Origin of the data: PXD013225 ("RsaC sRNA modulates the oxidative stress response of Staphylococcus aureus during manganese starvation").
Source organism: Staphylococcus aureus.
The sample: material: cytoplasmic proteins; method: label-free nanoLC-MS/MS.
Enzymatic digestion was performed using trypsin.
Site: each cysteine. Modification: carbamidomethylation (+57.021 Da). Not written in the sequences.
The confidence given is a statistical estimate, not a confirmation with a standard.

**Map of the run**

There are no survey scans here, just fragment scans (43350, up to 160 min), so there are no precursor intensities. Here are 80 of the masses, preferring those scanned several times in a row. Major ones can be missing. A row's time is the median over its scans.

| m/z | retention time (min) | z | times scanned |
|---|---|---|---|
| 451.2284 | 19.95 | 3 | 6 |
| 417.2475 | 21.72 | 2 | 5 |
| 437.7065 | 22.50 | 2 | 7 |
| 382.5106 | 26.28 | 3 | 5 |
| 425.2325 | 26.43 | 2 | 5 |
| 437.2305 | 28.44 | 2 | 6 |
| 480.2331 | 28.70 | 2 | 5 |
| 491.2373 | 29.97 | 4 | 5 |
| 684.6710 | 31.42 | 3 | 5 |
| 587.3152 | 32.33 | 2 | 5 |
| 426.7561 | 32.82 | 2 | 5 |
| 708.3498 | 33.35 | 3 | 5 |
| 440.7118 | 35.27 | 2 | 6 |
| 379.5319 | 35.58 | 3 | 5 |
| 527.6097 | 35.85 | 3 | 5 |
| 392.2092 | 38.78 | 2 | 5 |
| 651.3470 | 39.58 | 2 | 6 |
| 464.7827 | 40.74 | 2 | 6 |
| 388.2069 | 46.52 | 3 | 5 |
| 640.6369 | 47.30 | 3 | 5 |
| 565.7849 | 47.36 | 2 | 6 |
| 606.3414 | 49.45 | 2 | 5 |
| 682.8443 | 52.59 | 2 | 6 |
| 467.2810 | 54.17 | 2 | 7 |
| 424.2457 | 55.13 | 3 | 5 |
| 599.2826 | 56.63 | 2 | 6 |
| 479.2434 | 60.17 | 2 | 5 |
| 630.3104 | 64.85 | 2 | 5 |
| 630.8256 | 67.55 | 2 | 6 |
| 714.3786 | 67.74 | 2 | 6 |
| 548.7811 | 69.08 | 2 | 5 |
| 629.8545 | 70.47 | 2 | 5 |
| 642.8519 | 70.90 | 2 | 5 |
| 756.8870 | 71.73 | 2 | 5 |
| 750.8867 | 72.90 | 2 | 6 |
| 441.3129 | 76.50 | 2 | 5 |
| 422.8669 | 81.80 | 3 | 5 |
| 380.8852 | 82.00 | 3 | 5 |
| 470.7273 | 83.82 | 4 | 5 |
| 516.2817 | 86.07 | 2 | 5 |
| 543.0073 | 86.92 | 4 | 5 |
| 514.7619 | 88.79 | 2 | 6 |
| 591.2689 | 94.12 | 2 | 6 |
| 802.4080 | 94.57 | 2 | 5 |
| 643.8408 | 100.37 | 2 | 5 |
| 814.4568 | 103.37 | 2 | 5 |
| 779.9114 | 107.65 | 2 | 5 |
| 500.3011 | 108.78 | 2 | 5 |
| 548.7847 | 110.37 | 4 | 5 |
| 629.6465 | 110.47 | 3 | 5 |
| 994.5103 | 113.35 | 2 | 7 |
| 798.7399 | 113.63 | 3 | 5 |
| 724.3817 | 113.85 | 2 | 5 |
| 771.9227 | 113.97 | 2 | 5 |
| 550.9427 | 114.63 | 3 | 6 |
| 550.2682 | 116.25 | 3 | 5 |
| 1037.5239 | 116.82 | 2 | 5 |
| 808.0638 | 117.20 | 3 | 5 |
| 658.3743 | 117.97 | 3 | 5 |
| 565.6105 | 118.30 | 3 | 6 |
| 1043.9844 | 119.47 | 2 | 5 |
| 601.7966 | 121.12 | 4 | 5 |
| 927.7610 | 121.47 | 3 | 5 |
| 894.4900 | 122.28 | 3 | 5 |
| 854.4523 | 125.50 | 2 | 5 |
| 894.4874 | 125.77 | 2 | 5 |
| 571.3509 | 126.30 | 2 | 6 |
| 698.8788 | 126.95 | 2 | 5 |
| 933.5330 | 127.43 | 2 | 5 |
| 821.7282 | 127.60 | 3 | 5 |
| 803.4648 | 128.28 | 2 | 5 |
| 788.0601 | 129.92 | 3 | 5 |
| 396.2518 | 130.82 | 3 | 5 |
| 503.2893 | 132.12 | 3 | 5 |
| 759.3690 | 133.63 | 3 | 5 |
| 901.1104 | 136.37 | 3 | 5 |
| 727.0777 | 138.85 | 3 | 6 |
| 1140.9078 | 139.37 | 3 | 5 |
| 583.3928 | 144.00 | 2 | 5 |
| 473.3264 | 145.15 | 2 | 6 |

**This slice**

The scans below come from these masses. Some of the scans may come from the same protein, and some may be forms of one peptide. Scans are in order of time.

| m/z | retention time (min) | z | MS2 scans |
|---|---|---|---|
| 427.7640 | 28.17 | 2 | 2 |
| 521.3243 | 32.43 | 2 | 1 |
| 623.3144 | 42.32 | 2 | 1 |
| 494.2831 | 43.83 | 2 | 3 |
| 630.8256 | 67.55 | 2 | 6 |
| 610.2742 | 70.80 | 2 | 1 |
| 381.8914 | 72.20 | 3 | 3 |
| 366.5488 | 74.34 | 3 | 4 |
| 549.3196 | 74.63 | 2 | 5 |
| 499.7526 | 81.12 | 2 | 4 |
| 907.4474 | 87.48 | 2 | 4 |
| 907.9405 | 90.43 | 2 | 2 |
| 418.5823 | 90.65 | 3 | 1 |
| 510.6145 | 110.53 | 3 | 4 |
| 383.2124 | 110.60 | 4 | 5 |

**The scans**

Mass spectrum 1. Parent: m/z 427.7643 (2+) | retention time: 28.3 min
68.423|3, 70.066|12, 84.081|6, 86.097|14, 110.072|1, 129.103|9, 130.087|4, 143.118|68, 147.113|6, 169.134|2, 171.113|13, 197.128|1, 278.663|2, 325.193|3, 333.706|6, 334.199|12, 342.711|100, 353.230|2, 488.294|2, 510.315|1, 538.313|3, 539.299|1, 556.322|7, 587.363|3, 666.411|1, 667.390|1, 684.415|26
Likeliest peptide: GLPVRGQK, probability 99%
From: Small ribosomal subunit protein uS13 (rpsM, P66387)
Fragment annotation: Imm-P (70.066) | Imm-K-NH3 (84.081) | Imm-L/I (86.097) | y1-H2O (129.103) | y1-NH3 (130.087) | a2 (143.118) | y1 (147.113) | int(PV-CO) (169.134) | b2 (171.113) | int(PV) (197.128) | y6-NH3(2+) (334.199) | y6(2+) (342.711) | int(PVR) (353.230) | y4 (488.294) | int(PVRGQ) (538.313) | y5 (587.363) | y6-NH3 (667.390) | y6 (684.415)

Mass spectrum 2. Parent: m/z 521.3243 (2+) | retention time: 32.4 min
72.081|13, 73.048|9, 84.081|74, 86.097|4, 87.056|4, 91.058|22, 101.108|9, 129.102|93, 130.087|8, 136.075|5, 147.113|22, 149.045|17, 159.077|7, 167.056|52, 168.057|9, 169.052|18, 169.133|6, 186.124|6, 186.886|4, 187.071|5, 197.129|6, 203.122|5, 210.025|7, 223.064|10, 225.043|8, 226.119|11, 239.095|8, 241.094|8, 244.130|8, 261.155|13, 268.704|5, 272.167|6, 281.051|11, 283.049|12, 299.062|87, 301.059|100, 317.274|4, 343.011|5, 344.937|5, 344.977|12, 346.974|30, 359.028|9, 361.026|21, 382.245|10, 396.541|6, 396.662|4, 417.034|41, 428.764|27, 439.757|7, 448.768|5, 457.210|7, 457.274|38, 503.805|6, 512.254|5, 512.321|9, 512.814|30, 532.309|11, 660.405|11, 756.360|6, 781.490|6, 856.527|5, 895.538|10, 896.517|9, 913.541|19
Likeliest peptide: KGPVKTVANK, probability 99%
From: Small ribosomal subunit protein uS13 (rpsM, P66387)
Fragment annotation: Imm-V (72.081) | Imm-K-NH3 (84.081) | Imm-N (87.056) | a1 (101.108) | y1-H2O (129.102) | y1-NH3 (130.087) | y1 (147.113) | b2 (186.124) | y2-NH3 (244.130) | y2 (261.155) | b4 (382.245) | y8(2+) (428.764) | b9-NH3(2+) (439.757) | y9-NH3(2+) (448.768) | y9(2+) (457.274) | p-H2O(2+) (512.321) | p-NH3(2+) (512.814) | y5 (532.309) | y6 (660.405) | b8 (781.490) | y8 (856.527) | b9 (895.538) | y9-NH3 (896.517) | y9 (913.541)

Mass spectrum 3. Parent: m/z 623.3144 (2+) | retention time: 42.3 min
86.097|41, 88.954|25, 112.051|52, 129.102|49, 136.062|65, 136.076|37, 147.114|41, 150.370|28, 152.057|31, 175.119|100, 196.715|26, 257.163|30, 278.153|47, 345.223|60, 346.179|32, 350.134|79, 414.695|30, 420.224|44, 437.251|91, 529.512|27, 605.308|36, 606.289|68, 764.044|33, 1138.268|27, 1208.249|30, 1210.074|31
Likeliest peptide: no confident match

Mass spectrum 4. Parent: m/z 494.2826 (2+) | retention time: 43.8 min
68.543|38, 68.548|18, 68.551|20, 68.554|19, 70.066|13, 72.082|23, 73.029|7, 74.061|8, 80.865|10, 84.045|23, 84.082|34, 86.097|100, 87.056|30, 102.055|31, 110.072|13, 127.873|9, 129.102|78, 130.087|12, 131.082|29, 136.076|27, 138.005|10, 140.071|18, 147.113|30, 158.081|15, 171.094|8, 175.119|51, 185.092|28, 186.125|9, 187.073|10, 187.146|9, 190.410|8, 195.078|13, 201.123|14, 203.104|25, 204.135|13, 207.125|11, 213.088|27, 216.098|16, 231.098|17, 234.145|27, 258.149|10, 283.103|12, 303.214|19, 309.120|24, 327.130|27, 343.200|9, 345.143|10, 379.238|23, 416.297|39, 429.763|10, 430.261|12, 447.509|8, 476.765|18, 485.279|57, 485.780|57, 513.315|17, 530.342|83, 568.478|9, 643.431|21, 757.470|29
Likeliest peptide: ETNLNIKR, probability 99%
From: Small ribosomal subunit protein uS13 (rpsM, P66387)
Fragment annotation: Imm-T (74.061) | Imm-E-H2O (84.045) | Imm-K-NH3 (84.082) | Imm-L/I (86.097) | Imm-N (87.056) | a1 (102.055) | y1 (175.119) | a2 (203.104) | b2-H2O (213.088) | int(TN) (216.098) | b2 (231.098) | y2 (303.214) | b3-H2O (327.130) | b3 (345.143) | y6(2+) (379.238) | y3 (416.297) | y7(2+) (429.763) | p-H2O(2+) (485.279) | p-H2O(2+) iso1 (485.780) | y4-NH3 (513.315) | y4 (530.342) | y5 (643.431) | y6 (757.470)

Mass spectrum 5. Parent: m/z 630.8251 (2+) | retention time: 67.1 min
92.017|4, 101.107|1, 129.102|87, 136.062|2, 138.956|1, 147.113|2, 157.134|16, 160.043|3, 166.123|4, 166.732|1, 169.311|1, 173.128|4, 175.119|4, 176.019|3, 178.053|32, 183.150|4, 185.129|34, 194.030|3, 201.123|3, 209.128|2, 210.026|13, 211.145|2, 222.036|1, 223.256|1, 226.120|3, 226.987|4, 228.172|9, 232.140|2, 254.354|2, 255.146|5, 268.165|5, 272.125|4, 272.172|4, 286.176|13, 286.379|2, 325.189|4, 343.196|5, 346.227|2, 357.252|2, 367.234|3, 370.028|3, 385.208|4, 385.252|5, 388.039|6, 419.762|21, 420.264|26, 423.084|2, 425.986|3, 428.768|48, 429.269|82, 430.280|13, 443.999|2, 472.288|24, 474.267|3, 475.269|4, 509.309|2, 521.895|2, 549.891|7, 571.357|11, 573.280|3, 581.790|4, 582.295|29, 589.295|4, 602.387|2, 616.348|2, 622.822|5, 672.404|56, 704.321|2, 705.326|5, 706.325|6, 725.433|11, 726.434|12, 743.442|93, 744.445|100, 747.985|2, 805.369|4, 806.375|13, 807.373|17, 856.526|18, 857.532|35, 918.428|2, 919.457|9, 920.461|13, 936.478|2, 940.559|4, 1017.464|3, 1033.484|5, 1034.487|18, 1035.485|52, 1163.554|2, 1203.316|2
Likeliest peptide: VKDLTDDELGR, probability 90%
From: Small ribosomal subunit protein uS13 (rpsM, P66387)
Fragment annotation: Imm-K (101.107) | y1 (175.119) | b2-NH3 (211.145) | b2 (228.172) | y2 (232.140) | b3-H2O (325.189) | b3 (343.196) | y4 (474.267) | y5 (589.295) | y6 (704.321) | y7 (805.369) | y9 (1033.484)

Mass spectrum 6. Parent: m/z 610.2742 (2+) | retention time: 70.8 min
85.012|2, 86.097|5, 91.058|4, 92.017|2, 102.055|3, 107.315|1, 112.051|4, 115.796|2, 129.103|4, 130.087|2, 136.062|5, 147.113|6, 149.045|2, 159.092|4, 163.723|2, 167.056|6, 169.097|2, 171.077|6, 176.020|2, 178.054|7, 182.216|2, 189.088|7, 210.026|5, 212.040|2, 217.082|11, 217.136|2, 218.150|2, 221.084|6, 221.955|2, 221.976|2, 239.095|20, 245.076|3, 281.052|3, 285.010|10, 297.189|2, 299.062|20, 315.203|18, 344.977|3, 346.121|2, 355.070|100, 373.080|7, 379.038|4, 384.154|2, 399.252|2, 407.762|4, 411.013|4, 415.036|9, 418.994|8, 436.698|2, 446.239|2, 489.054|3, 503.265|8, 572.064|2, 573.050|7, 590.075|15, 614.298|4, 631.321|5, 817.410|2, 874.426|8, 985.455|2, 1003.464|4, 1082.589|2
Likeliest peptide: TDEGWQGMPAK, probability 99%
From: VOC family protein (D7S40_04475, A0A641A7Y0)
Fragment annotation: Imm-E (102.055) | y1-H2O (129.103) | y1-NH3 (130.087) | y1 (147.113) | Imm-W (159.092) | a2 (189.088) | b2 (217.082) | y2 (218.150) | y3-H2O (297.189) | y3 (315.203) | b3 (346.121) | y4 (446.239) | y5 (503.265) | y6-NH3 (614.298) | y6 (631.321) | y7 (817.410) | y8 (874.426) | y9-H2O (985.455) | y9 (1003.464)

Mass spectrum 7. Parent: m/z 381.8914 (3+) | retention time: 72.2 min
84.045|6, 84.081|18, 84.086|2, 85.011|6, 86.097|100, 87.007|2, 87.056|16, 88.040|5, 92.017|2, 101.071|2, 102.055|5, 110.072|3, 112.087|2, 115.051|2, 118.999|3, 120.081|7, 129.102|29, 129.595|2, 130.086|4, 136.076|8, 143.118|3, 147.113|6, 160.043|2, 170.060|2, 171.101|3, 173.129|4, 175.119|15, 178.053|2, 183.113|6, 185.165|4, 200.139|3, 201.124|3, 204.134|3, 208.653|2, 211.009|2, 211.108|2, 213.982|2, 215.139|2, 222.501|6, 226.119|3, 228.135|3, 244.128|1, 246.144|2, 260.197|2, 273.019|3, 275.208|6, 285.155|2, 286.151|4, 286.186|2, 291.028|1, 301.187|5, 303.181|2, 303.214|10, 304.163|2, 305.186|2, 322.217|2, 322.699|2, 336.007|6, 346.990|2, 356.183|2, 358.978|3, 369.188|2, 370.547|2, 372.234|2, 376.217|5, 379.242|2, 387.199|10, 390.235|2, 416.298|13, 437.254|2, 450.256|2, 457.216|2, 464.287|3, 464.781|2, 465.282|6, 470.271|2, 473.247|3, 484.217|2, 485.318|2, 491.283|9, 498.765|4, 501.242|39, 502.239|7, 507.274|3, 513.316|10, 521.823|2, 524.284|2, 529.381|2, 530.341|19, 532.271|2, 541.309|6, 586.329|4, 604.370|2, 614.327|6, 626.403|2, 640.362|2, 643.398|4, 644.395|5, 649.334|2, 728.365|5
Against scan 4, the neutral mass is about 156.10 Da heavier. The peaks in common include that scan's y1, y2, y3 and y4. Shifted by that mass: scan 4's b2 to 387.199 (b3 here), b3 to 501.242 (b4 here).
Likeliest peptide: RETNLNIKR, probability 99%
From: Small ribosomal subunit protein uS13 (rpsM, P66387)
Fragment annotation: Imm-E-H2O (84.045) | Imm-K-NH3 (84.081) | Imm-L/I (86.097) | Imm-N (87.056) | Imm-E (102.055) | Imm-R-NH3 (112.087) | y1 (175.119) | y3-NH3(2+) (200.139) | y3(2+) (208.653) | int(NL) (228.135) | b2 (286.151) | y2-NH3 (286.186) | y2 (303.214) | y5(2+) (322.217) | b3-H2O (369.188) | p-NH3(3+) (376.217) | b3 (387.199) | y3 (416.298) | a4 (473.247) | b4-NH3 (484.217) | b4 (501.242) | y4-NH3 (513.316) | y4 (530.341) | a5 (586.329) | b5 (614.327) | y5-NH3 (626.403) | b6 (728.365)

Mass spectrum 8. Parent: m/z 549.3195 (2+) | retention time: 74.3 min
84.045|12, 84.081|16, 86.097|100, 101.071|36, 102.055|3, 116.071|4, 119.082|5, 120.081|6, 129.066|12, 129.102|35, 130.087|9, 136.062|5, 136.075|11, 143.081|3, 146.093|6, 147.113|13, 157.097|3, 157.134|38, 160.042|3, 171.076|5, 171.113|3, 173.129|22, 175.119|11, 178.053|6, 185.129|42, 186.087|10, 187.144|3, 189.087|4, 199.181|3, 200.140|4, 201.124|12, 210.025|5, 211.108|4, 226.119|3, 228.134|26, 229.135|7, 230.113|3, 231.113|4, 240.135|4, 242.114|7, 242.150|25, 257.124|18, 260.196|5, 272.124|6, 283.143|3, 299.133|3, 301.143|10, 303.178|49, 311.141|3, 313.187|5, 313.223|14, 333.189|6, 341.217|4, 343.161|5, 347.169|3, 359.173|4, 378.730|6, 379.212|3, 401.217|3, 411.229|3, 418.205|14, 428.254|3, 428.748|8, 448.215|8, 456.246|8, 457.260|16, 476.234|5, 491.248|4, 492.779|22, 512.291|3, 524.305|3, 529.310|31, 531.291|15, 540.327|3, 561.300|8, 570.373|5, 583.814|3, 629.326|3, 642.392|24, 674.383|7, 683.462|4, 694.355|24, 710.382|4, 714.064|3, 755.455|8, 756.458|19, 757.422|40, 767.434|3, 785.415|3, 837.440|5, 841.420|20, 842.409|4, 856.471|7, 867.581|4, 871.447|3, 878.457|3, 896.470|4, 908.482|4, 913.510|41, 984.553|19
Likeliest peptide: IAGVDIPREK, probability 99%
From: Small ribosomal subunit protein uS13 (rpsM, P66387)
Fragment annotation: Imm-E-H2O (84.045) | Imm-K-NH3 (84.081) | Imm-L/I (86.097) | int(AG-CO) (101.071) | Imm-E (102.055) | int(AG) (129.066) | y1-H2O (129.102) | y1-NH3 (130.087) | y1 (147.113) | int(GV) (157.097) | a2 (157.134) | b2 (185.129) | int(AGV) (228.134) | b3 (242.150) | int(GVD) (272.124) | y5-NH3(2+) (313.187) | a4 (313.223) | b4 (341.217) | int(AGVD) (343.161) | y6(2+) (379.212) | a5 (428.254) | y7(2+) (428.748) | b5 (456.246) | y8(2+) (457.260) | y9(2+) (492.779) | y4 (529.310) | y5 (642.392) | y6 (757.422) | y8 (913.510) | y9 (984.553)

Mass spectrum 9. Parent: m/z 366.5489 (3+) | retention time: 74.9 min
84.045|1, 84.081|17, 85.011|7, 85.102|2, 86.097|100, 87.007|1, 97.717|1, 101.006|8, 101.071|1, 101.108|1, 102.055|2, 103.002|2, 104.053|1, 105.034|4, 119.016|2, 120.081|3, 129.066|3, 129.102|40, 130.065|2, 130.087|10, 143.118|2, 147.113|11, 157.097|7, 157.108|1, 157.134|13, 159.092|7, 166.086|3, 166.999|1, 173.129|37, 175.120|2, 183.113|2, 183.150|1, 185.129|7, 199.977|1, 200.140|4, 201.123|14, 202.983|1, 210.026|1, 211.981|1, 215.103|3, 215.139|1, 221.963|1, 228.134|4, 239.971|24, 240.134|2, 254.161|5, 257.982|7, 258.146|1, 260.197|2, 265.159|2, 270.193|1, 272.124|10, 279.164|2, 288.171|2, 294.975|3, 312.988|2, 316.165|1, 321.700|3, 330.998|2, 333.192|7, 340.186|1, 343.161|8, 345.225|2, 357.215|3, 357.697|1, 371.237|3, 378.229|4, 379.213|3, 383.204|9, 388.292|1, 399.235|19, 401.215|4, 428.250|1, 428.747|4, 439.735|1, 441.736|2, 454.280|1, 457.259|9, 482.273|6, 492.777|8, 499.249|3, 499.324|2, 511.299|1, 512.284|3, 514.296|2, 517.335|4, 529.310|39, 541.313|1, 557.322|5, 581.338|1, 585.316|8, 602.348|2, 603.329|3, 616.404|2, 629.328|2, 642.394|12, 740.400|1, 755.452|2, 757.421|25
Same neutral mass as scan 8, at another charge. The peaks in common include that scan's y1, y4, y5, y6, y6(2+), y7(2+), y8(2+) and y9(2+).
Likeliest peptide: IAGVDIPREK, probability 99%
From: Small ribosomal subunit protein uS13 (rpsM, P66387)
Fragment annotation: Imm-E-H2O (84.045) | Imm-K-NH3 (84.081) | Imm-L/I (86.097) | int(AG-CO) (101.071) | Imm-K (101.108) | Imm-E (102.055) | int(AG) (129.066) | y1-H2O (129.102) | y1-NH3 (130.087) | y1 (147.113) | int(GV) (157.097) | a2 (157.134) | b2 (185.129) | int(VD) (215.103) | int(AGV) (228.134) | int(PR) (254.161) | y2-H2O (258.146) | y4(2+) (265.159) | int(GVD) (272.124) | y5(2+) (321.700) | int(AGVD) (343.161) | y6(2+) (379.213) | int(PRE) (383.204) | y7(2+) (428.747) | y8(2+) (457.259) | int(DIPR) (482.273) | y9(2+) (492.777) | y4-H2O (511.299) | y4-NH3 (512.284) | y4 (529.310) | y5 (642.394) | y6-NH3 (740.400) | y6 (757.421)

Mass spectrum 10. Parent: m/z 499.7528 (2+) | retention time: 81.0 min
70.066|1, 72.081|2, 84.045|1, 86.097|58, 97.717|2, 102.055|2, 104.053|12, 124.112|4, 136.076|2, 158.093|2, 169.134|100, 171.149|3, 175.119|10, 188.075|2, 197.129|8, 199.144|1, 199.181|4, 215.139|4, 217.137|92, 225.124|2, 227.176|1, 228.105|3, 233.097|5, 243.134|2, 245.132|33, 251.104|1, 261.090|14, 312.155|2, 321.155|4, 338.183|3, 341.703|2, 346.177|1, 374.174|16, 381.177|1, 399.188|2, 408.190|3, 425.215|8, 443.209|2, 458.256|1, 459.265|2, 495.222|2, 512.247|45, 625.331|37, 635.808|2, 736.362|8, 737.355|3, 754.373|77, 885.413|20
Likeliest peptide: LMEISSYR, probability 99%
From: Small ribosomal subunit protein uS13 (rpsM, P66387)
Fragment annotation: Imm-E-H2O (84.045) | Imm-L/I (86.097) | Imm-E (102.055) | Imm-M (104.053) | Imm-Y (136.076) | y1-NH3 (158.093) | y1 (175.119) | int(EI-CO) (215.139) | a2 (217.137) | int(EI-H2O) (225.124) | int(ME-CO) (233.097) | int(EI) (243.134) | b2 (245.132) | int(SY) (251.104) | int(ME) (261.090) | y2-NH3 (321.155) | y2 (338.183) | a3 (346.177) | b3 (374.174) | y3-NH3 (408.190) | y3 (425.215) | y7(2+) (443.209) | y4-NH3 (495.222) | y4 (512.247) | y5 (625.331) | y6-H2O (736.362) | y6 (754.373) | y7 (885.413)

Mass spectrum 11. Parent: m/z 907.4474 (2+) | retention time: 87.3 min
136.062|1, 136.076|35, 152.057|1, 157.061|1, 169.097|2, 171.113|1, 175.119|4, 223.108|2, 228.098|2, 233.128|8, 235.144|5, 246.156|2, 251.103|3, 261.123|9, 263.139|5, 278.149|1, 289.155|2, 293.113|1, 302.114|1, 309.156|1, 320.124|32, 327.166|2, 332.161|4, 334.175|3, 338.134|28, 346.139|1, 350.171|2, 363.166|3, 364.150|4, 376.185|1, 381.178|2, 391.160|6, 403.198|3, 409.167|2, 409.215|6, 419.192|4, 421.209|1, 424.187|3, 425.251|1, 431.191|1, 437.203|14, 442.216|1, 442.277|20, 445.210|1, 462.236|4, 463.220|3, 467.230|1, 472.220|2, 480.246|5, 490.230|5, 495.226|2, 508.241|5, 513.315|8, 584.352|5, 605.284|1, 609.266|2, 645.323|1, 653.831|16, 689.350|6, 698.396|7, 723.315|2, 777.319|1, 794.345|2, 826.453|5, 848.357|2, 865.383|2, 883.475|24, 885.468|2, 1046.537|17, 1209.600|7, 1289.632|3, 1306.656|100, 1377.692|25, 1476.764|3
Likeliest peptide: SSYVAPYYGQNAAPVAR, probability 99%
From: Uncharacterized lipoprotein SAV2368 (SAV2368, Q99RQ9)
Fragment annotation: Imm-Y (136.076) | b2-H2O (157.061) | int(AP) (169.097) | int(VA) (171.113) | y1 (175.119) | int(SY-CO) (223.108) | int(PY-CO) (233.128) | int(YV-CO) (235.144) | y2 (246.156) | int(SY) (251.103) | int(PY) (261.123) | int(YV) (263.139) | b3-H2O (320.124) | int(APY) (332.161) | int(YVA) (334.175) | b3 (338.134) | int(SYV) (350.171) | b4-H2O (419.192) | int(SYVA) (421.209) | int(PYY) (424.187) | y4-NH3 (425.251) | b4 (437.203) | y4 (442.277) | a5 (480.246) | b5-H2O (490.230) | int(APYY) (495.226) | b5 (508.241) | y5 (513.315) | y6 (584.352) | int(PYYGQ) (609.266) | y12-NH3(2+) (645.323) | y12(2+) (653.831) | y13(2+) (689.350) | y7 (698.396) | int(PYYGQN) (723.315) | y8 (826.453) | y9 (883.475) | y10 (1046.537) | y11 (1209.600) | y12-NH3 (1289.632) | y12 (1306.656) | y13 (1377.692) | y14 (1476.764)

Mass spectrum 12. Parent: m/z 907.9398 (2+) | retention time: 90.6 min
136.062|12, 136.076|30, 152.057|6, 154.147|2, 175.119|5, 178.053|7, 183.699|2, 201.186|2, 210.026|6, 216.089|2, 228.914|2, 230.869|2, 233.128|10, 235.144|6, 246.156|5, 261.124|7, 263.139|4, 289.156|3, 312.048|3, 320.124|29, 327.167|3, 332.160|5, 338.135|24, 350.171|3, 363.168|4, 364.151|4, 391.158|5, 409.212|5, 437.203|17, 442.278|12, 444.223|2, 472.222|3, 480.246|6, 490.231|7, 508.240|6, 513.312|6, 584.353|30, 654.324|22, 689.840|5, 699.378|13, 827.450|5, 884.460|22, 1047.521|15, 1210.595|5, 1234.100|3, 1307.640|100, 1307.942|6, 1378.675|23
Compared with scan 11, this peptide measures about 0.98 Da heavier. Shared peaks include scan 11's b3, b4, b5, y1, y2, y4, y5 and y6. Moved by the same mass: that scan's y7 to 699.378, y9 to 884.460, y10 to 1047.521, y11 to 1210.595, y12 to 1307.640.
Likeliest peptide: SSYVAPYYGQN[Deamidated]AAPVAR, probability 99%
From: Uncharacterized lipoprotein SAV2368 (SAV2368, Q99RQ9)
Fragment annotation: Imm-Y (136.076) | y1 (175.119) | int(PY-CO) (233.128) | int(YV-CO) (235.144) | y2 (246.156) | int(PY) (261.124) | int(YV) (263.139) | b3-H2O (320.124) | int(APY) (332.160) | b3 (338.135) | int(SYV) (350.171) | b4 (437.203) | y4 (442.278) | a5 (480.246) | b5-H2O (490.231) | b5 (508.240) | y5 (513.312) | y6 (584.353) | y12(2+) (654.324) | y13(2+) (689.840) | y7 (699.378) | y9 (884.460) | y10 (1047.521) | y11 (1210.595) | y12 (1307.640) | y13 (1378.675)

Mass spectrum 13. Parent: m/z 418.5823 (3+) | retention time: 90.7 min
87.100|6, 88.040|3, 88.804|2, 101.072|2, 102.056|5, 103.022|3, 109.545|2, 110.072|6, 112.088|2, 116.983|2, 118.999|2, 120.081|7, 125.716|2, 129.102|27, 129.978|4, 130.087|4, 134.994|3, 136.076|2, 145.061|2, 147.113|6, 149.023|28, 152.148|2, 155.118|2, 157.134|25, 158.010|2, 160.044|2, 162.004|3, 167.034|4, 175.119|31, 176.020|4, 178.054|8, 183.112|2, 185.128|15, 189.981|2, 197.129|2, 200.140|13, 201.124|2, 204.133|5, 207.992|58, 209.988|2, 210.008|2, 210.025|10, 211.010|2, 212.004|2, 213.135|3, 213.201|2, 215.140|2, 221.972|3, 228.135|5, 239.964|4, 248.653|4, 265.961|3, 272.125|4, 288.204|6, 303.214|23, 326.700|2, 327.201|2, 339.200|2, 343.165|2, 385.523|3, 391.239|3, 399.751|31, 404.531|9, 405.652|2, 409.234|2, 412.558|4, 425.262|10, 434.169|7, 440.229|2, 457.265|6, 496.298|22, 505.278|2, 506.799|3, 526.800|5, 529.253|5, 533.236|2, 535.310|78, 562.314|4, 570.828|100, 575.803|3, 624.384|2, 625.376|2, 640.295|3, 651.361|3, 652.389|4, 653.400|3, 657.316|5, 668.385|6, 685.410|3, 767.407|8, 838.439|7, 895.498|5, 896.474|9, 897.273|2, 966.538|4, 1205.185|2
Relative to scan 9, the neutral mass is about 156.10 Da heavier. The peaks in common include scan 9's b2. Moved by the same mass, divided by the ion's charge: that scan's y1 to 303.214 (y2 here), y4 to 685.410 (y5 here), y5(2+) to 399.751 (y6(2+) here), y6(2+) to 457.265 (y7(2+) here), y7(2+) to 506.799 (y8(2+) here).
Likeliest peptide: IAGVDIPREKR, probability 99%
From: Small ribosomal subunit protein uS13 (rpsM, P66387)
Fragment annotation: Imm-D (88.040) | Imm-E (102.056) | Imm-R-NH3 (112.088) | a2 (157.134) | y1 (175.119) | b2 (185.128) | int(AGV) (228.135) | int(GVD) (272.125) | y2 (303.214) | y6-NH3(2+) (391.239) | y6(2+) (399.751) | y7(2+) (457.265) | y8(2+) (506.799) | y9-NH3(2+) (526.800) | y9(2+) (535.310) | y10-NH3(2+) (562.314) | y10(2+) (570.828) | y5-NH3 (668.385) | y5 (685.410)

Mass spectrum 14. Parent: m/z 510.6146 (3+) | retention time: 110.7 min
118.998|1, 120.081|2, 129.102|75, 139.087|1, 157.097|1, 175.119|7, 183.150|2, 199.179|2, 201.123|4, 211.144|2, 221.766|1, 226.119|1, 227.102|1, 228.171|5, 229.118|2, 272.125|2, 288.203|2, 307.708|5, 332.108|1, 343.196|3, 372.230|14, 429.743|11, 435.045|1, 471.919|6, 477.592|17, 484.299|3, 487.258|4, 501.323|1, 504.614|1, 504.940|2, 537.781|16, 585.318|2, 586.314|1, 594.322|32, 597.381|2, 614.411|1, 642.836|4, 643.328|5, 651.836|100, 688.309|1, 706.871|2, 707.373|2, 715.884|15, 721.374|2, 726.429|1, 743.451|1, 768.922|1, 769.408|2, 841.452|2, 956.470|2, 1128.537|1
Relative to scan 5, this peptide measures about 269.19 Da heavier. Shared peaks include scan 5's b2, b3 and y1. Shifted by that mass: scan 5's y2 to 501.323 (y4 here), y4 to 743.451 (y6 here).
Likeliest peptide: VKDLTDDELGRIR, probability 99%
From: Small ribosomal subunit protein uS13 (rpsM, P66387)
Fragment annotation: y1 (175.119) | int(DL-CO) (201.123) | b2-NH3 (211.144) | b2 (228.171) | int(DL) (229.118) | y2 (288.203) | y5(2+) (307.708) | int(TDD) (332.108) | b3 (343.196) | y6(2+) (372.230) | y7(2+) (429.743) | y12(3+) (477.592) | y4-NH3 (484.299) | y8(2+) (487.258) | y4 (501.323) | p-H2O(3+) (504.614) | p-NH3(3+) (504.940) | y9(2+) (537.781) | y10-H2O(2+) (585.318) | y10(2+) (594.322) | y5-NH3 (597.381) | y5 (614.411) | y11-H2O(2+) (642.836) | y11-NH3(2+) (643.328) | y11(2+) (651.836) | y12-H2O(2+) (706.871) | y12-NH3(2+) (707.373) | y12(2+) (715.884) | y6-NH3 (726.429) | y6 (743.451) | y7-NH3 (841.452) | y8-NH3 (956.470)

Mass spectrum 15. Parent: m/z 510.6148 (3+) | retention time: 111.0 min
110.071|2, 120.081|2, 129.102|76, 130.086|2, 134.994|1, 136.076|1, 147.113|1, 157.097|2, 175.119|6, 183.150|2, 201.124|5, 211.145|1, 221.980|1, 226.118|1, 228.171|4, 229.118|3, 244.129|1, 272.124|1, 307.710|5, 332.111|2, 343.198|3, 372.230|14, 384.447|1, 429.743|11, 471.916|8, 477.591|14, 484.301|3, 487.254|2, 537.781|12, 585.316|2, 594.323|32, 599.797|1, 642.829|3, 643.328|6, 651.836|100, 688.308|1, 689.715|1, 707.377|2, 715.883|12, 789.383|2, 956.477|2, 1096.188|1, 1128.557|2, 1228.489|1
The same precursor as scan 14 and at about the same time. The peaks in common include that scan's y6(2+), y7(2+), y8(2+), y9(2+), y10(2+), y11(2+), y12(2+) and y12(3+).
Likeliest peptide: VKDLTDDELGRIR, probability 99%
From: Small ribosomal subunit protein uS13 (rpsM, P66387)
Fragment annotation: y1 (175.119) | int(DL-CO) (201.124) | b2-NH3 (211.145) | b2 (228.171) | int(DL) (229.118) | int(KD) (244.129) | y5(2+) (307.710) | int(TDD) (332.111) | b3 (343.198) | y6(2+) (372.230) | y7(2+) (429.743) | y12(3+) (477.591) | y4-NH3 (484.301) | y8(2+) (487.254) | y9(2+) (537.781) | y10-H2O(2+) (585.316) | y10(2+) (594.323) | y11-H2O(2+) (642.829) | y11-NH3(2+) (643.328) | y11(2+) (651.836) | y12-NH3(2+) (707.377) | y12(2+) (715.883) | y8-NH3 (956.477)

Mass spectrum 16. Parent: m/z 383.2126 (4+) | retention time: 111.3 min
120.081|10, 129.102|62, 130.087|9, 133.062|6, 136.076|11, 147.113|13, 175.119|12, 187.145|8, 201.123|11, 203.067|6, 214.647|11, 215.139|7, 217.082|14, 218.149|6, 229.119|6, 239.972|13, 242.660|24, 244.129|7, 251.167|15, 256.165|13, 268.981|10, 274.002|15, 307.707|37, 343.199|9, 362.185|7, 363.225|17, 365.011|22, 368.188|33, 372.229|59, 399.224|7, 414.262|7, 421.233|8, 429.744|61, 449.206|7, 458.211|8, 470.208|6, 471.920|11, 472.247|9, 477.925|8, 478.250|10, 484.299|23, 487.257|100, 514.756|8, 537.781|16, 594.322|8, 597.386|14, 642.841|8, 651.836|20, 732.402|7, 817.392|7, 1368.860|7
The same neutral mass as scan 14, in a different charge state. Recurring here: that scan's y1, y5(2+), y6(2+), y7(2+), y8(2+), y9(2+), y10(2+) and y11(2+).
Likeliest peptide: VKDLTDDELGRIR, probability 99%
From: Small ribosomal subunit protein uS13 (rpsM, P66387)
Fragment annotation: y1 (175.119) | int(LT-CO) (187.145) | int(DL-CO) (201.123) | int(LT) (215.139) | int(TD) (217.082) | int(DL) (229.119) | int(KD) (244.129) | y4(2+) (251.167) | y5(2+) (307.707) | b3 (343.199) | y6-H2O(2+) (363.225) | y6(2+) (372.229) | y7-NH3(2+) (421.233) | y7(2+) (429.744) | y8-H2O(2+) (478.250) | y4-NH3 (484.299) | y8(2+) (487.257) | y9(2+) (537.781) | y10(2+) (594.322) | y5-NH3 (597.386) | y11(2+) (651.836)

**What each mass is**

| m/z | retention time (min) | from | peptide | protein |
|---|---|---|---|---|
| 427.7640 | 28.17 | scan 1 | GLPVRGQK | rpsM |
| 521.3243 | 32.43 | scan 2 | KGPVKTVANK | rpsM |
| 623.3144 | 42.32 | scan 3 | unknown | - |
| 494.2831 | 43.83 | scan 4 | ETNLNIKR | rpsM |
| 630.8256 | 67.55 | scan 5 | VKDLTDDELGR | rpsM |
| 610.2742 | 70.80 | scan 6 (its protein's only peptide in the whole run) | TDEGWQGMPAK | VOC family protein (A0A641A7Y0) (rests on one peptide) |
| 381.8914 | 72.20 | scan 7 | RETNLNIKR | rpsM |
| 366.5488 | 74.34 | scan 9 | IAGVDIPREK | rpsM |
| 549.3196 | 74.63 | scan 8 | IAGVDIPREK | rpsM |
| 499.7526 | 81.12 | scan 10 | LMEISSYR | rpsM |
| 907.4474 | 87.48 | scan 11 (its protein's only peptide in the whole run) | SSYVAPYYGQNAAPVAR | SAV2368 (rests on one peptide) |
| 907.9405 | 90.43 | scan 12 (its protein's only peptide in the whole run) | SSYVAPYYGQN[Deamidated]AAPVAR | SAV2368 (rests on one peptide) |
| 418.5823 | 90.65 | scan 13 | IAGVDIPREKR | rpsM |
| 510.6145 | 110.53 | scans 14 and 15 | VKDLTDDELGRIR | rpsM |
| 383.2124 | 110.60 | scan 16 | VKDLTDDELGRIR | rpsM |

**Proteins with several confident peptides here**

- Scans 1, 2, 4, 5, 7, 8, 9, 10, 13, 14, 15 and 16: 9 peptides of Small ribosomal subunit protein uS13 (rpsM, P66387). These scans cover residues 4-14, 45-57, 71-87, 94-101 and 110-119 of its 121 residues.